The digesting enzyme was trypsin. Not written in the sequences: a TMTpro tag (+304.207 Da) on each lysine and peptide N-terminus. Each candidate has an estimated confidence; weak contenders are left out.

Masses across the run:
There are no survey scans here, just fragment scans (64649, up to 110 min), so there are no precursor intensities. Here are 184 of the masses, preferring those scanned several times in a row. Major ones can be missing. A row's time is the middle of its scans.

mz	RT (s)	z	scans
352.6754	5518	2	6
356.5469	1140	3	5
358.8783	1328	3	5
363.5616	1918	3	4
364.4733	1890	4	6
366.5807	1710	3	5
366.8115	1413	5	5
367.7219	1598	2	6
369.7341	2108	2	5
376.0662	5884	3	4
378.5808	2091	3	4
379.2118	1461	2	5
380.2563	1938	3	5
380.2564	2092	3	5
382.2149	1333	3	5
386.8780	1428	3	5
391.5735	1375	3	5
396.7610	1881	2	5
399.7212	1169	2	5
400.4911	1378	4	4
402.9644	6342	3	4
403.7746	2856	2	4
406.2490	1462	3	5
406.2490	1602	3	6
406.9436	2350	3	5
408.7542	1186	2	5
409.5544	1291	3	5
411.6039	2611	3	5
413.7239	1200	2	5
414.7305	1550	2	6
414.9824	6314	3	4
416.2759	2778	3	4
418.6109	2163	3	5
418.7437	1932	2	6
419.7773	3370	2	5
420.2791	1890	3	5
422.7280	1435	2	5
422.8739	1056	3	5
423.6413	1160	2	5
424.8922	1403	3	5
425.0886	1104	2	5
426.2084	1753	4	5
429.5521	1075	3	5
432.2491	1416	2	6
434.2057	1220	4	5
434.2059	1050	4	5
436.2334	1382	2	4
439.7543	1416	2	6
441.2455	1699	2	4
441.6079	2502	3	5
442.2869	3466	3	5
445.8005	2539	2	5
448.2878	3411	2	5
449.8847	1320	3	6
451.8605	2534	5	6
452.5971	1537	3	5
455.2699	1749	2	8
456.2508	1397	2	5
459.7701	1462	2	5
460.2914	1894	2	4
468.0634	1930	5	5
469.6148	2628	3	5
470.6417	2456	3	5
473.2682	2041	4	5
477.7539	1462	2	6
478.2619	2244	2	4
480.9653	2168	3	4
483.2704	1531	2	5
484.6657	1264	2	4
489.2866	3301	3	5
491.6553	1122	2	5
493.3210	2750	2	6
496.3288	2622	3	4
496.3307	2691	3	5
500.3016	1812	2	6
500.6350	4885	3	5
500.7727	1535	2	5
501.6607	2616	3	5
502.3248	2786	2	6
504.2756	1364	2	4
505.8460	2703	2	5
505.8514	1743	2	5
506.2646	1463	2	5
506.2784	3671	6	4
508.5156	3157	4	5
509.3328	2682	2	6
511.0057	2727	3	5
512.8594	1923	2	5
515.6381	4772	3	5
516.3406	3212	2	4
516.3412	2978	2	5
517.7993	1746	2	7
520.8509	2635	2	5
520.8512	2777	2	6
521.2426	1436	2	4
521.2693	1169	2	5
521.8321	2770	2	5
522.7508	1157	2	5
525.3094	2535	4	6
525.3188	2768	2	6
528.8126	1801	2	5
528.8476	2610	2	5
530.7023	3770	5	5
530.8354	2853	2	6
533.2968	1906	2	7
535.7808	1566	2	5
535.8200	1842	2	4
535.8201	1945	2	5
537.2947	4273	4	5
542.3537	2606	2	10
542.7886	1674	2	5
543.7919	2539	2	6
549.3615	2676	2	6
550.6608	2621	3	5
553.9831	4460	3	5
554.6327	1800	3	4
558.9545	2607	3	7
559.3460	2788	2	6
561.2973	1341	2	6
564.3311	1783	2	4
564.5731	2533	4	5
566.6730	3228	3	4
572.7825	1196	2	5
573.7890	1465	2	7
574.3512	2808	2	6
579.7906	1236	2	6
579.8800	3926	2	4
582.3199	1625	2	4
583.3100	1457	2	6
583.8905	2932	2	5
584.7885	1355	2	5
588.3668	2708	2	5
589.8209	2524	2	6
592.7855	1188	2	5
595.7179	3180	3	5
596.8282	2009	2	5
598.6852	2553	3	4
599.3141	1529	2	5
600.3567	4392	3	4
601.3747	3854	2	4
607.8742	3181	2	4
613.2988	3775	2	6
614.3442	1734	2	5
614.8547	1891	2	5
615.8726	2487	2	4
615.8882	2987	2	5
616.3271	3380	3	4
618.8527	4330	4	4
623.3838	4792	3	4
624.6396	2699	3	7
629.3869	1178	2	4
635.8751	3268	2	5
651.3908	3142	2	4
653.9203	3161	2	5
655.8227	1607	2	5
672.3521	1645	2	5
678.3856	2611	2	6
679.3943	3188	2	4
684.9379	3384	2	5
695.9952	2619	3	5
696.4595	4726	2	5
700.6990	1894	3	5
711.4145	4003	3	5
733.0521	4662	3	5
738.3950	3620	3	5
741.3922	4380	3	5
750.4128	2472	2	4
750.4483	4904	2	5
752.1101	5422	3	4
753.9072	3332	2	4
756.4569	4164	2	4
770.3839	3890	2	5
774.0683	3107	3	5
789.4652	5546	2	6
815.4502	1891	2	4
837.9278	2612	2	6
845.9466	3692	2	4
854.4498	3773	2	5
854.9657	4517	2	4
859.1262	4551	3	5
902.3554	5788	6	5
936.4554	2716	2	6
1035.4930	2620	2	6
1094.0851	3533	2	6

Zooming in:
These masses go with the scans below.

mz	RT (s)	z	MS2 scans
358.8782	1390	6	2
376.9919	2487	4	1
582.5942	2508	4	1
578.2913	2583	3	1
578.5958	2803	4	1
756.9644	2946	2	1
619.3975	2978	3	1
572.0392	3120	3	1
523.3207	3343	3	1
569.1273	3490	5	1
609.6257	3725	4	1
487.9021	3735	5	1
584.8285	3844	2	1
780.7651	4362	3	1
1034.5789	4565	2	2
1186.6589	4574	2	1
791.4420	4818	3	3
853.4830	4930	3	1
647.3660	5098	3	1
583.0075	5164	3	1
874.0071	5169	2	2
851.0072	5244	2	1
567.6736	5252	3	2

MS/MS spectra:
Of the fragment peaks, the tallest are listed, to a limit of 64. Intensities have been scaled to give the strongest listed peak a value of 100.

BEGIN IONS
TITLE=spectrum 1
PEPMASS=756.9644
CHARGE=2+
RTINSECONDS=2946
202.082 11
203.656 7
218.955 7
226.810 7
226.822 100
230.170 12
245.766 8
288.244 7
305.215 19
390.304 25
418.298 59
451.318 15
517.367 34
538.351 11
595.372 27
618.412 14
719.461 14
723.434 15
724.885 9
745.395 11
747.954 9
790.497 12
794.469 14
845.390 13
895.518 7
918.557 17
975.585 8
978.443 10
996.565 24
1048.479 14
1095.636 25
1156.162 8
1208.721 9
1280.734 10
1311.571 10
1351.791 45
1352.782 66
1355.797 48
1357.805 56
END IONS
Best hit: IVTTAQGSK [almost certain]
Annotated peaks: whole tag 305.215; a1 390.304; b1 418.298; y1 451.318; b2 517.367; y2 538.351; y3 595.372; b3 618.412; b4 719.461; y4 723.434; parent-H2O++ 747.954; b5 790.497; y5 794.469; y6 895.518; b6 918.557; b7 975.585; y7 996.565; y8 1095.636

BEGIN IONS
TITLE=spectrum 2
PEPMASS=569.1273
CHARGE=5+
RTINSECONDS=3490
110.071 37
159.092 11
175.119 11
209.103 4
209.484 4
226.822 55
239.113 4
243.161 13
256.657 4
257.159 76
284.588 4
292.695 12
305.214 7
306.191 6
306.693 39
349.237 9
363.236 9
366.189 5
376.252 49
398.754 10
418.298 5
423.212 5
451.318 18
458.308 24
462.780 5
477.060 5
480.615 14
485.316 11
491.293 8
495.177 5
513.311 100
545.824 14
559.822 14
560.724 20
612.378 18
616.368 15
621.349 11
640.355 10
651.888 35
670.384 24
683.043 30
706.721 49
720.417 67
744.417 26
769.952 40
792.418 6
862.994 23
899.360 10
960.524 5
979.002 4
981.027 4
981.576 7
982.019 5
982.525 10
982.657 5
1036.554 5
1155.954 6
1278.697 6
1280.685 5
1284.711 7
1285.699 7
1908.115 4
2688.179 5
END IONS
Best hit: unidentified

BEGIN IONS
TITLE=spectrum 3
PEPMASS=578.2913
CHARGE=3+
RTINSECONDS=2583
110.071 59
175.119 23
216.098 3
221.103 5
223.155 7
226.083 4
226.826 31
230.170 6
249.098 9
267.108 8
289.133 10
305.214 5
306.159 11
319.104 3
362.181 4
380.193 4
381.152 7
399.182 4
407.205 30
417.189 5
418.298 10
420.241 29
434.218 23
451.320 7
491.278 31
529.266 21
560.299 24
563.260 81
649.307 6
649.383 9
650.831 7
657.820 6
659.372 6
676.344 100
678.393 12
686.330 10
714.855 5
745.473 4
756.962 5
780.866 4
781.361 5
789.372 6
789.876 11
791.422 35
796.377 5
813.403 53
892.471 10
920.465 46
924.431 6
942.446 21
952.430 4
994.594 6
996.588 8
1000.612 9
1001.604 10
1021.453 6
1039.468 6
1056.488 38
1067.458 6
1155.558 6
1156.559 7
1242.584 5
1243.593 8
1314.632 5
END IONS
Best hit: DASVNEHIEQMR [almost certain]
Annotated peaks: imm(H) 110.071; y1 175.119; int EH-H2O 249.098; int EH 267.108; y2-NH3 289.133; whole tag 305.214; y2 306.159; int EHI-H2O 362.181; int EHI 380.193; int NEH 381.152; y6++ 407.205; y3-NH3 417.189; b1 420.241; y3 434.218; b2 491.278; b7++ 529.266; b3-H2O 560.299; y4 563.260; b4-H2O 659.372; y5 676.344; b5 791.422; y6-NH3 796.377; y6 813.403; a6 892.471; b6 920.465; y7-H2O 924.431; y7 942.446; y8-NH3 1039.468; y8 1056.488; y9 1155.558; y9 M+1 1156.559; y10 1242.584; y10 M+1 1243.593

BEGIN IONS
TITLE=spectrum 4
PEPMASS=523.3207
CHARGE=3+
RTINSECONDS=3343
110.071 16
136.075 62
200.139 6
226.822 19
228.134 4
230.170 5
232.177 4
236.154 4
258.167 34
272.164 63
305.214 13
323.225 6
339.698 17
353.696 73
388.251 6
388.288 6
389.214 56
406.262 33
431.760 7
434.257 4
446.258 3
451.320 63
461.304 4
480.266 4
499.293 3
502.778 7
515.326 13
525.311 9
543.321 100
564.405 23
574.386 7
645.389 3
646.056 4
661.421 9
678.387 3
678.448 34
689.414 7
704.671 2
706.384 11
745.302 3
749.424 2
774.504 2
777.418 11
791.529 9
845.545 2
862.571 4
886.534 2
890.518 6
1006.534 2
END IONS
Best hit: THYAINLK [almost certain]
Annotated peaks: imm(H) 110.071; imm(Y) 136.075; int IN-CO 200.139; int IN 228.134; b2++ 272.164; whole tag 305.214; b3++ 353.696; b4++ 389.214; b1 406.262; y1 451.320; b6++ 502.778; a2 515.326; b2-H2O 525.311; b2 543.321; y2 564.405; y3-NH3 661.421; a3 678.387; y3 678.448; b3 706.384; a4 749.424; y4-NH3 774.504; b4 777.418; y4 791.529; y5-NH3 845.545; y5 862.571

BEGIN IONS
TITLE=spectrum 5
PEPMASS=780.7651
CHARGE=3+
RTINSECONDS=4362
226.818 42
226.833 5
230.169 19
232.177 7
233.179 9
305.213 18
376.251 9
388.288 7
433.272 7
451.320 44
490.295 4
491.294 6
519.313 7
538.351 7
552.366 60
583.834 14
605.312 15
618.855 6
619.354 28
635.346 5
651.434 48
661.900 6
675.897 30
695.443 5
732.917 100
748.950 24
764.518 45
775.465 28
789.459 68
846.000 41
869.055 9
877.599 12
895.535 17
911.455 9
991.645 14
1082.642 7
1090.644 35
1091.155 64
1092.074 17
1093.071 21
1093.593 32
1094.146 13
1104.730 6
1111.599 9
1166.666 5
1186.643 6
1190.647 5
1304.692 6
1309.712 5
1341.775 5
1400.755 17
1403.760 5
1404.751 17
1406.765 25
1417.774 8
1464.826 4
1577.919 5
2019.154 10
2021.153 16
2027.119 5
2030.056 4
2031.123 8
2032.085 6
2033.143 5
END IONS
Best hit: none found

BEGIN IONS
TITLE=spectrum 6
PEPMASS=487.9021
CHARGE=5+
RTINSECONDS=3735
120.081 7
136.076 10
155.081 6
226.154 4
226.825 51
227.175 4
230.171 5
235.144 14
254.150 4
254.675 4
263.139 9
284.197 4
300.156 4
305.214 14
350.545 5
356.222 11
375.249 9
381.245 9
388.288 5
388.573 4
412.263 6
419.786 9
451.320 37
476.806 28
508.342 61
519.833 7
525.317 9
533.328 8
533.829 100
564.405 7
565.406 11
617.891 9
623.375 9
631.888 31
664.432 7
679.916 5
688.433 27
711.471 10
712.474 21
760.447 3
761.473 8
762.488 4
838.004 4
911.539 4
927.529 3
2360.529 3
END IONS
Best hit: TKNNPVLIGEPGVGK [almost certain]
Annotated peaks: int PG 155.081; int LI 227.175; int PGV 254.150; y2++ 254.675; int LIG 284.197; int IGE 300.156; whole tag 305.214; y5++ 381.245; b2++ 419.786; y1 451.320; b3++ 476.806; y2 508.342; b4-NH3++ 525.317; b4++ 533.829; b6-NH3++ 623.375; b6++ 631.888; y4 664.432; b7-NH3++ 679.916; b7++ 688.433; b10++ 838.004

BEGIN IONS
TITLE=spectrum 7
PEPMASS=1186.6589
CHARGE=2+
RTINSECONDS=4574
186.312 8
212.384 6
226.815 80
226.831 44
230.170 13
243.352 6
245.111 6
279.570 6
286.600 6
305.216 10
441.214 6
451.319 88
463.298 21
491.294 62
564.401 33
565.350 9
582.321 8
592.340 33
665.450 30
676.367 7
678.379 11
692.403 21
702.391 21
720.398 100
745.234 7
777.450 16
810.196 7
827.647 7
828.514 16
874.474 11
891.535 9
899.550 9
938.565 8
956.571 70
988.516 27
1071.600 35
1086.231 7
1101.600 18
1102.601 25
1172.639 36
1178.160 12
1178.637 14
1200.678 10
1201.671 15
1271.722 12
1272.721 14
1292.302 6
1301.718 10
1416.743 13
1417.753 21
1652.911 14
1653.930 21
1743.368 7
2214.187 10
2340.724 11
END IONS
Best hit: WTQPGNIVTN[+0.9840]GAYTLK [almost certain]
Annotated peaks: whole tag 305.216; y1 451.319; a1 463.298; b1 491.294; y2 564.401; int PGNIVT 582.321; b2 592.340; y3 665.450; a3 692.403; b3-H2O 702.391; b3 720.398; y4 828.514; b5 874.474; y5 899.550; y6-H2O 938.565; y6 956.571; b6 988.516; y7 1071.600; b7 1101.600; y8 1172.639; b8 1200.678; b8 M+1 1201.671; y9 1271.722; y9 M+1 1272.721; b9 1301.718; b10 1416.743; b10 M+1 1417.753; y13 1652.911

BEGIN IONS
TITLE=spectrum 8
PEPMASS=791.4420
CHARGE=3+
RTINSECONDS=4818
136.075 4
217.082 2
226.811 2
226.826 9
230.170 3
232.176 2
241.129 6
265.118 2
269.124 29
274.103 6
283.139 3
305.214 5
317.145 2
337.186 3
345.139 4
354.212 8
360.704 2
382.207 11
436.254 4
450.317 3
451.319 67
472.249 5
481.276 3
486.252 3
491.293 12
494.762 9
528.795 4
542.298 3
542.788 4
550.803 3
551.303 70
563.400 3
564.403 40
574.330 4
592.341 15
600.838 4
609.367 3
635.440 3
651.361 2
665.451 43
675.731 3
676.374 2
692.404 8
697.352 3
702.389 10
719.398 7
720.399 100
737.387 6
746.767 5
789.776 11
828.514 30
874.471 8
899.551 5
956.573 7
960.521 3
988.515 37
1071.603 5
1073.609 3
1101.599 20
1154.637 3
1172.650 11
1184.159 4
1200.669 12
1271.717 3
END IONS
The same neutral mass as scan 7, at another charge, but 4 min later. Recurring here: scan 7's y2, y3, y4, y5, y6, y7, y8 and y9.
Best hit: WTQPGNIVTN[+0.9840]GAYTLK [almost certain]
Annotated peaks: imm(Y) 136.075; int TN[+0.9840] 217.082; int YT 265.118; int PGN 269.124; int TN[+0.9840]G 274.103; int QPG 283.139; whole tag 305.214; int TN[+0.9840]GA 345.139; int PGNI 382.207; y1 451.319; int PGNIV 481.276; b1 491.293; y2 564.403; b2-H2O 574.330; b2 592.341; y3 665.451; a3 692.404; b3-H2O 702.389; b3 720.399; y4 828.514; b5 874.471; y5 899.551; y6 956.573; a6 960.521; b6 988.515; y7 1071.603; a7 1073.609; b7 1101.599; y8-H2O 1154.637; y8 1172.650; b8 1200.669; y9 1271.717

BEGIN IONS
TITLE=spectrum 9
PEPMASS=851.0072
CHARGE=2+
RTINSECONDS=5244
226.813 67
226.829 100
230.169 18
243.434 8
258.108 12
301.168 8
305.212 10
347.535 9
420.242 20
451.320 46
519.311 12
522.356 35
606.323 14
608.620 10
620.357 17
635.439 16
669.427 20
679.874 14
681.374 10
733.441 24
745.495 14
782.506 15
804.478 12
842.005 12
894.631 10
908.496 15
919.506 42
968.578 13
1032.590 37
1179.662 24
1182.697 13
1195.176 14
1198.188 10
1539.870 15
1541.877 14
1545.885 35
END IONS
Best hit: DVTIADLFAK [almost certain]
Annotated peaks: whole tag 305.212; b1 420.242; y1 451.320; b2 519.311; y2 522.356; b3 620.357; y3 669.427; b4 733.441; y4 782.506; b5 804.478; parent-H2O++ 842.005; b6 919.506; y6 968.578; b7 1032.590; b8 1179.662; y8 1182.697

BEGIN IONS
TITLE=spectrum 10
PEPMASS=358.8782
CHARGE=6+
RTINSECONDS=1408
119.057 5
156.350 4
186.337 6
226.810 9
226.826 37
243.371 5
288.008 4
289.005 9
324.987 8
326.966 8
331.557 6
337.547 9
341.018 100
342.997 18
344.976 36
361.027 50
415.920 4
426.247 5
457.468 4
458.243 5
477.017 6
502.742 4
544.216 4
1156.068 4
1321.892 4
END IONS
Best hit: not identified

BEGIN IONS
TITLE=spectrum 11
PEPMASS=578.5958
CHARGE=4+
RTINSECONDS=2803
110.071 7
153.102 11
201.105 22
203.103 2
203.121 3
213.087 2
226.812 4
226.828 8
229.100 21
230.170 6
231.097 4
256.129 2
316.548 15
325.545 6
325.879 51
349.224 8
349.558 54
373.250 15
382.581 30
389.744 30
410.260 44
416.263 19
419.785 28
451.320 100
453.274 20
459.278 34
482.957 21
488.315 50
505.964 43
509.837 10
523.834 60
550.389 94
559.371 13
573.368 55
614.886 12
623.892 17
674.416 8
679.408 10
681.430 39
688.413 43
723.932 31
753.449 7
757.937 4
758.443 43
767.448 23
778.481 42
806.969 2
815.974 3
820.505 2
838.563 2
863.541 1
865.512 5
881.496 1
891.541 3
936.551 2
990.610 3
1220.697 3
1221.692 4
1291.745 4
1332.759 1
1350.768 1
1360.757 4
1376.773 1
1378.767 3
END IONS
Best hit: TKHAVTEASPMVK [almost certain]
Annotated peaks: imm(H) 110.071; int PM-CO 201.105; int TE-CO 203.103; int TE-H2O 213.087; int PM 229.100; int TE 231.097; int ASP 256.129; b3+++ 325.879; b4+++ 349.558; b5+++ 382.581; y4++ 389.744; b6+++ 416.263; b2++ 419.785; y1 451.320; b7+++ 459.278; b8+++ 482.957; b3++ 488.315; b4++ 523.834; y2 550.389; b5++ 573.368; b6-H2O++ 614.886; b6++ 623.892; b7-H2O++ 679.408; y3 681.430; b7++ 688.413; b8++ 723.932; b9-H2O++ 758.443; b9++ 767.448; y4 778.481; b10-H2O++ 806.969; b10++ 815.974; b2 838.563; y5 865.512; b11++ 881.496; y6 936.551

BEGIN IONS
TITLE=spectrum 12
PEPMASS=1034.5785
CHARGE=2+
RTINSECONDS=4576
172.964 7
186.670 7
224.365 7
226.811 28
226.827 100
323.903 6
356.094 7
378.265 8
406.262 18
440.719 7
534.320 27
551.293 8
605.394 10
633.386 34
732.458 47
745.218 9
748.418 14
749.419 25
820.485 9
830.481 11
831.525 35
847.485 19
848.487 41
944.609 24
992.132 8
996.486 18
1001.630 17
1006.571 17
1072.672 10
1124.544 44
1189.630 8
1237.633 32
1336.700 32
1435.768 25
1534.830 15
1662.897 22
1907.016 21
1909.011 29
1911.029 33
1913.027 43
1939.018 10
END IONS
Best hit: TQVVVLGAGPAGYSAAFR [almost certain]
Annotated peaks: a1 378.265; b1 406.262; b2 534.320; y5 551.293; a3 605.394; b3 633.386; b4 732.458; b5 831.525; b6 944.609; y10 996.486; b7 1001.630; b8 1072.672; y12 1124.544; y13 1237.633; y14 1336.700; y15 1435.768; y16 1534.830; y17 1662.897

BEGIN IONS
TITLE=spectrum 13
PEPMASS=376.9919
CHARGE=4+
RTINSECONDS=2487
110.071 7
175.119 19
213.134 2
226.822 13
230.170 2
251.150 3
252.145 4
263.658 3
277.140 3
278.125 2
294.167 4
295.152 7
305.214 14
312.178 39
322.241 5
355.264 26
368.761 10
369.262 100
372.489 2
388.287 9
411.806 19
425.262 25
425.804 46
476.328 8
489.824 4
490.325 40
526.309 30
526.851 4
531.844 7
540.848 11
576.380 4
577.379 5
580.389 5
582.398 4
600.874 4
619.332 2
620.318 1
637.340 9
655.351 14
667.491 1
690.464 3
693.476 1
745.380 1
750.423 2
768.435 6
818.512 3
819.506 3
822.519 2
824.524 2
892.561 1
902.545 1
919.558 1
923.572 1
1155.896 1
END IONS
Best hit: KLETLHR [almost certain]
Annotated peaks: imm(H) 110.071; y1 175.119; y3++ 213.134; int LH 251.150; y4++ 263.658; y2-H2O 294.167; y2-NH3 295.152; whole tag 305.214; y2 312.178; b1++ 369.262; parent-H2O++++ 372.489; y3 425.262; b2++ 425.804; b3++ 490.325; y4 526.309; b4-H2O++ 531.844; b4++ 540.848; y5-H2O 637.340; y5 655.351; y6-H2O 750.423; y6 768.435

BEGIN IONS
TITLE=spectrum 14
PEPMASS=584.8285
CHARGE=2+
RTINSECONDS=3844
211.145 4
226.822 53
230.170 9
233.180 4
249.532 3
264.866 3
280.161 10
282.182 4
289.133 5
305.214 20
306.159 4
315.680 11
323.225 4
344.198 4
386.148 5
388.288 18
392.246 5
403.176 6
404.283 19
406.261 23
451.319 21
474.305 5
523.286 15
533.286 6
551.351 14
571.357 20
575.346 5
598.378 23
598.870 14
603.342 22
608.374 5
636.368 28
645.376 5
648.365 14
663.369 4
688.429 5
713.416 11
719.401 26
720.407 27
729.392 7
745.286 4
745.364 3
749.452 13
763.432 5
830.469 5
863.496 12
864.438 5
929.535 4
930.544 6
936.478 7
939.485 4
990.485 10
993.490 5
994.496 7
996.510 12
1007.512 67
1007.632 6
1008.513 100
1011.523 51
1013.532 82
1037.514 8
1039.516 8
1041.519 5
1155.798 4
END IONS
Best hit: SMILNMR [about even]
Annotated peaks: y2-NH3 289.133; whole tag 305.214; y2 306.159; b1 392.246; y3-NH3 403.176; b2 523.286; y4 533.286; a3 608.374; b3 636.368; b4 749.452; b5 863.496

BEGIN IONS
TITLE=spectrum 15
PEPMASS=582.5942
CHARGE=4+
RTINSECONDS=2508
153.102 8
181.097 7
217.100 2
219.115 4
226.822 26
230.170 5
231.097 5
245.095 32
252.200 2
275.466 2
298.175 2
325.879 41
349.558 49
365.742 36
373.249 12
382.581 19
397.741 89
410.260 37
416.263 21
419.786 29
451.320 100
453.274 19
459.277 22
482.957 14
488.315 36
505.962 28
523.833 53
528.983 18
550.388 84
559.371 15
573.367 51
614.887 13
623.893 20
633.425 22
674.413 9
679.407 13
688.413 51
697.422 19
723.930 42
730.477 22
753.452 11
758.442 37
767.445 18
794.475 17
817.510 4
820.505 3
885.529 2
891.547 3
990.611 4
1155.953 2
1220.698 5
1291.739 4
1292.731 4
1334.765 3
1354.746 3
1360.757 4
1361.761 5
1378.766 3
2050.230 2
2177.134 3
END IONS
Relative to scan 11, the neutral mass is about 15.99 Da heavier. Recurring here: scan 11's b6+++, b7++, b7+++, b8++, b8+++, b9++, y1 and y2. Shifted by that mass, divided by the ion's charge: that scan's y3 to 697.422, y4 to 794.475, y4++ to 397.741.
Best hit: TKHAVTEASPM[+15.9949]VK [almost certain]
Annotated peaks: int PM[+15.9949]-CO 217.100; int TE 231.097; int PM[+15.9949] 245.095; b3+++ 325.879; b4+++ 349.558; y4-CH4SO++ 365.742; b5+++ 382.581; y4++ 397.741; b6+++ 416.263; b2++ 419.786; y1 451.320; b7+++ 459.277; b8+++ 482.957; b3++ 488.315; b4++ 523.833; y2 550.388; b5++ 573.367; b6-H2O++ 614.887; b6++ 623.893; y3-CH4SO 633.425; b7-H2O++ 679.407; b7++ 688.413; y3 697.422; b8++ 723.930; y4-CH4SO 730.477; b9-H2O++ 758.442; b9++ 767.445; y4 794.475; y5-CH4SO 817.510

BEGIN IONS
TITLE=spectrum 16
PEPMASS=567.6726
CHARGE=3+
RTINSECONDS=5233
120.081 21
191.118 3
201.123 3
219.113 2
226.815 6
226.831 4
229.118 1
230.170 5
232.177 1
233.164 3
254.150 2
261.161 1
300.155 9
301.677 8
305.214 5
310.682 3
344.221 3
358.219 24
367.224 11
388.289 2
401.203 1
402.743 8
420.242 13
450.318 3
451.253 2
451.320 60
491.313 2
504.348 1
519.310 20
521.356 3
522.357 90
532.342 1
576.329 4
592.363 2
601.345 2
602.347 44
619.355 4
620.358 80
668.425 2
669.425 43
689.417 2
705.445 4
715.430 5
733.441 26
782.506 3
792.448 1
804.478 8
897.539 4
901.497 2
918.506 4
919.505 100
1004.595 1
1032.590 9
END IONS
The same neutral mass as scan 9, in a different charge state and at about the same time. The peaks in common include scan 9's b4, b5, b6, b7, y1, y2, y3 and y4.
Best hit: DVTIADLFAK [almost certain]
Annotated peaks: imm(F) 120.081; int FA-CO 191.118; int VT 201.123; int FA 219.113; int DL 229.118; int LF-CO 233.164; int LF 261.161; int IAD 300.155; whole tag 305.214; int TIAD 401.203; b1 420.242; y1 451.320; a2 491.313; y2-H2O 504.348; b2 519.310; y2 522.357; a3 592.363; b3-H2O 602.347; b3 620.358; y3 669.425; a4 705.445; b4-H2O 715.430; b4 733.441; y4 782.506; b5 804.478; y5 897.539; b6-H2O 901.497; b6 919.505; a7 1004.595; b7 1032.590

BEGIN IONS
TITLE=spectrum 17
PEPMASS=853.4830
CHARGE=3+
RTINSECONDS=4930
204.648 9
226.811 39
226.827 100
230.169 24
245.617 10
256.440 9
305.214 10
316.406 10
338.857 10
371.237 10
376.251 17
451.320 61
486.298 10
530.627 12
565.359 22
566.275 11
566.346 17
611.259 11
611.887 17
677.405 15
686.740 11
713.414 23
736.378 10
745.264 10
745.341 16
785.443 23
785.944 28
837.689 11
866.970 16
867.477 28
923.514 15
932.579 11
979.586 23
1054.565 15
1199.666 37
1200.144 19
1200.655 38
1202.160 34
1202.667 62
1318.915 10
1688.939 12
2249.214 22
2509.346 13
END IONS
Best hit: ALTKAEMSEYLFDK [almost certain]
Annotated peaks: whole tag 305.214; b1 376.251; y1 451.320; y2 566.346; b6++ 611.887; b7++ 677.405; y3 713.414; b9++ 785.443; b9++ M+1 785.944; b10++ 866.970; b10++ M+1 867.477; b11++ 923.514; b13++ 1054.565

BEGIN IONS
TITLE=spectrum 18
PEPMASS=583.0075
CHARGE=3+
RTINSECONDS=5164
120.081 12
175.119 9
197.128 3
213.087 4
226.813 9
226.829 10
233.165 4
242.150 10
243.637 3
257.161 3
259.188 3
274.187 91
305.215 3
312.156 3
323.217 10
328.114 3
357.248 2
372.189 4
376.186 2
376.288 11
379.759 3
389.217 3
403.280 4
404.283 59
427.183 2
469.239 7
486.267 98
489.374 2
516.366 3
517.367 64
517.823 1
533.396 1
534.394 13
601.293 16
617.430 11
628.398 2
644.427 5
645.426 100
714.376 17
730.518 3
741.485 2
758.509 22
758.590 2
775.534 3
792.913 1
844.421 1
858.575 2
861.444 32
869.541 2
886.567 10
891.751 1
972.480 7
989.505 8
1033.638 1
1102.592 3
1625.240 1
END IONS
Best hit: VLQLQFIDPDVR [almost certain]
Annotated peaks: imm(F) 120.081; y1 175.119; int DP 213.087; int LQ 242.150; y4++ 243.637; y2-NH3 257.161; y2 274.187; whole tag 305.215; int PDV 312.156; int DPD 328.114; y3-NH3 372.189; int FID 376.186; a1 376.288; y3 389.217; b1 404.283; int DPDV 427.183; y4-NH3 469.239; y4 486.267; a2 489.374; b2 517.367; y5 601.293; a3 617.430; b3-NH3 628.398; b3 645.426; y6 714.376; a4 730.518; b4-NH3 741.485; b4 758.509; y7-NH3 844.421; a5 858.575; y7 861.444; b5-NH3 869.541; b5 886.567; y8-NH3 972.480; y8 989.505; b6 1033.638; y9 1102.592

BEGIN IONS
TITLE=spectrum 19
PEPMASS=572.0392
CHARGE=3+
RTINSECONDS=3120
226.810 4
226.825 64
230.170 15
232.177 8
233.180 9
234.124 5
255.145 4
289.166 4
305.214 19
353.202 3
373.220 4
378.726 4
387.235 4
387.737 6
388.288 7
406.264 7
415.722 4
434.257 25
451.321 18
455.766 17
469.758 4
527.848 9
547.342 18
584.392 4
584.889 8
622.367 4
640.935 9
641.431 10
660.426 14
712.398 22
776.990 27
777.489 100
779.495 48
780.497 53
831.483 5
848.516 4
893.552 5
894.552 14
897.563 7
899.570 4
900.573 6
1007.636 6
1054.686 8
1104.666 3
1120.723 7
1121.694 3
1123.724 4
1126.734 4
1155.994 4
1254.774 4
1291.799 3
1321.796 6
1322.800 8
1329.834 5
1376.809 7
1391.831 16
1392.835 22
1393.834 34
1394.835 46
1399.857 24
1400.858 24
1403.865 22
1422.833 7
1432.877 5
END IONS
Best hit: ELIGNKK [highly likely]
Annotated peaks: whole tag 305.214; a1 406.264; b1 434.257; y1 451.321; y4++ 527.848; b2 547.342; y5++ 584.392; y6++ 640.935; y6++ M+1 641.431; b3 660.426; b5 831.483; y4 1054.686

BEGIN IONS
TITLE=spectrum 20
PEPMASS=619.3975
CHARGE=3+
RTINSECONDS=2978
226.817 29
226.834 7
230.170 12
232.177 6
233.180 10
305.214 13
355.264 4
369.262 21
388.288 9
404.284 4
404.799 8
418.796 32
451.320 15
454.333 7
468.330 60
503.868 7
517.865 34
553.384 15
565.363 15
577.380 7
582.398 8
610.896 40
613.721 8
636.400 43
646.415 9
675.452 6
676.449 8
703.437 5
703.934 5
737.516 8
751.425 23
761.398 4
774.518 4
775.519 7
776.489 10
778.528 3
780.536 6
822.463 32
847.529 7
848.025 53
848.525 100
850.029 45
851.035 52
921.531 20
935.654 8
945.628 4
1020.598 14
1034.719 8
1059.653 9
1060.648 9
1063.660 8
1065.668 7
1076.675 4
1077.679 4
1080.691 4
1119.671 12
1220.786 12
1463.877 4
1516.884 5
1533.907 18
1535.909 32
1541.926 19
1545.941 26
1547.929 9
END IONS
Best hit: KVVVADANK [almost certain]
Annotated peaks: whole tag 305.214; b1++ 369.262; b2++ 418.796; y1 451.320; b3++ 468.330; b4++ 517.865; b5++ 553.384; y2 565.363; b6++ 610.896; parent-NH3+++ 613.721; y3 636.400; b7++ 646.415; b8++ 703.437; b8++ M+1 703.934; b1 737.516; y4 751.425; y5 822.463; y6 921.531; b3 935.654; y7 1020.598; b4 1034.719; y8 1119.671; b6 1220.786

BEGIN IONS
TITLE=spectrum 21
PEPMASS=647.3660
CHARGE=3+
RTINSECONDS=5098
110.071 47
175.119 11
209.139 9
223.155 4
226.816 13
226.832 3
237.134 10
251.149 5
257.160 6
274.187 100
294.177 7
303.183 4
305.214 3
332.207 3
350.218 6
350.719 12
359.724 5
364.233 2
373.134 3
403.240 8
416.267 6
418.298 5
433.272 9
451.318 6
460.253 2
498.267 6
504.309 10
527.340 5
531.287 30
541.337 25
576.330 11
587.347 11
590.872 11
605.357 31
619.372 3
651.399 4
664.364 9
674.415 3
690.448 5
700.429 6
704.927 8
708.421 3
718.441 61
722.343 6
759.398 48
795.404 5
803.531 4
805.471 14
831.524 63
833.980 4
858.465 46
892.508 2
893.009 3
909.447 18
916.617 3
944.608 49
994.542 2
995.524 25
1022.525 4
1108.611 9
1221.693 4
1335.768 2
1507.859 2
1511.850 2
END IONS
Best hit: IMDMNLLPGAEK [highly likely]
Annotated peaks: whole tag 305.214; y5++ 403.240; b1 418.298; y1 451.318; y3 651.399; b3 664.364; y4 708.421; b4 795.404; y5 805.471; b5 909.447; a6 994.542; b6 1022.525
Another precursor seems to contribute: QATLLLHVIDAADVR (3+), giving y1 175.119; y2 274.187; y4 460.253; b2 504.309; y5 531.287; b3 605.357; b4 718.441; y7 759.398; b5 831.524; y8 858.465; b6 944.608; y9 995.524; y10 1108.611; y11 1221.693

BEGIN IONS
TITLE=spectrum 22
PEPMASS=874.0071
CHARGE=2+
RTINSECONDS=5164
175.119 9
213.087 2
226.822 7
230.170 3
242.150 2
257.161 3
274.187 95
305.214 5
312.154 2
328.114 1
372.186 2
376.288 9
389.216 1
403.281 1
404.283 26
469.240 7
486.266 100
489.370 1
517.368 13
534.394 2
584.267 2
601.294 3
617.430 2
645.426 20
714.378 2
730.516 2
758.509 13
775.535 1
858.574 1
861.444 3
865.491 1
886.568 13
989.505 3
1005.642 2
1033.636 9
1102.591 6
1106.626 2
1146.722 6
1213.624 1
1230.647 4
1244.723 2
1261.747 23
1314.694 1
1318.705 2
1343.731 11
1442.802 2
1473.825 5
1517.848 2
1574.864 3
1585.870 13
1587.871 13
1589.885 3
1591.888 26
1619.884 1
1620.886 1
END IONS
Same neutral mass as scan 18, at another charge and at about the same time. Shared peaks include that scan's y2, y3, y4, y5, y6, y7, y8 and y9.
Best hit: VLQLQFIDPDVR [almost certain]
Annotated peaks: y1 175.119; int DP 213.087; int LQ 242.150; y2-NH3 257.161; y2 274.187; whole tag 305.214; int PDV 312.154; int DPD 328.114; y3-NH3 372.186; a1 376.288; y3 389.216; b1 404.283; y4-NH3 469.240; y4 486.266; a2 489.370; b2 517.368; y5-NH3 584.267; y5 601.294; a3 617.430; b3 645.426; y6 714.378; a4 730.516; b4 758.509; a5 858.574; y7 861.444; parent-NH3++ 865.491; b5 886.568; y8 989.505; a6 1005.642; b6 1033.636; y9 1102.591; b7 1146.722; y10-NH3 1213.624; y10 1230.647; b8-NH3 1244.723; b8 1261.747; y11 1343.731; b10 1473.825

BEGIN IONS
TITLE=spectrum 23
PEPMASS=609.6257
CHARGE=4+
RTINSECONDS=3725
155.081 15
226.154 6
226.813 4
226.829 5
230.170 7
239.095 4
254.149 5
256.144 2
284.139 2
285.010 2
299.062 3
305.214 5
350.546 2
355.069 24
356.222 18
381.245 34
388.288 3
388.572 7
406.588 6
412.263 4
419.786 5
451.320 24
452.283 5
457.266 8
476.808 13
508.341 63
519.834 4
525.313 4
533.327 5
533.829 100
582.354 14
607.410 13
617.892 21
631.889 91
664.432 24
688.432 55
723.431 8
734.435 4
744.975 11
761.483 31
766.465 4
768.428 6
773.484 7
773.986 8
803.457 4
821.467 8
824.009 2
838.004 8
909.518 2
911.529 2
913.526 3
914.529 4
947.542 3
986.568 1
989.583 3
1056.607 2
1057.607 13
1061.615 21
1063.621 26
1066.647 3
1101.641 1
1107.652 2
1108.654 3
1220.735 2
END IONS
Same neutral mass as scan 6, in a different charge state and at about the same time. Shared peaks include scan 6's b4++, b6++, b7++, b10++, y1, y2, y4 and y5++.
Best hit: TKNNPVLIGEPGVGK [almost certain]
Annotated peaks: int PG 155.081; int PGV 254.149; whole tag 305.214; y5++ 381.245; b2++ 419.786; y1 451.320; b3++ 476.808; y2 508.341; b4-NH3++ 525.313; b4++ 533.829; b5++ 582.354; y3 607.410; b6++ 631.889; y4 664.432; b7++ 688.432; b8++ 744.975; y5 761.483; b9++ 773.484; b9++ M+1 773.986; b10++ 838.004; y7 947.542; b4 1066.647

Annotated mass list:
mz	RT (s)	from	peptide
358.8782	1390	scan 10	not assigned
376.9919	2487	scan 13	KLETLHR
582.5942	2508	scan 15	TKHAVTEASPM[+15.9949]VK
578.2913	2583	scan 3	DASVNEHIEQMR
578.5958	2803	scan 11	TKHAVTEASPMVK
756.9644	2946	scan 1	IVTTAQGSK
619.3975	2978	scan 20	KVVVADANK
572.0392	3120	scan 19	ELIGNKK
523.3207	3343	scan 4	THYAINLK
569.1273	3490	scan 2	not assigned
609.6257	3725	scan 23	TKNNPVLIGEPGVGK
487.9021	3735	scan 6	TKNNPVLIGEPGVGK
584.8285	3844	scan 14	SMILNMR (only a guess)
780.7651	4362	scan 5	not assigned
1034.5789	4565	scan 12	TQVVVLGAGPAGYSAAFR
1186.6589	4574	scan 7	WTQPGNIVTN[+0.9840]GAYTLK
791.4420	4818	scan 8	WTQPGNIVTN[+0.9840]GAYTLK
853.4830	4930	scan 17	ALTKAEMSEYLFDK
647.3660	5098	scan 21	IMDMNLLPGAEK
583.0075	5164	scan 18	VLQLQFIDPDVR
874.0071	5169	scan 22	VLQLQFIDPDVR
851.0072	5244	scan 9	DVTIADLFAK
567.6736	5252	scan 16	DVTIADLFAK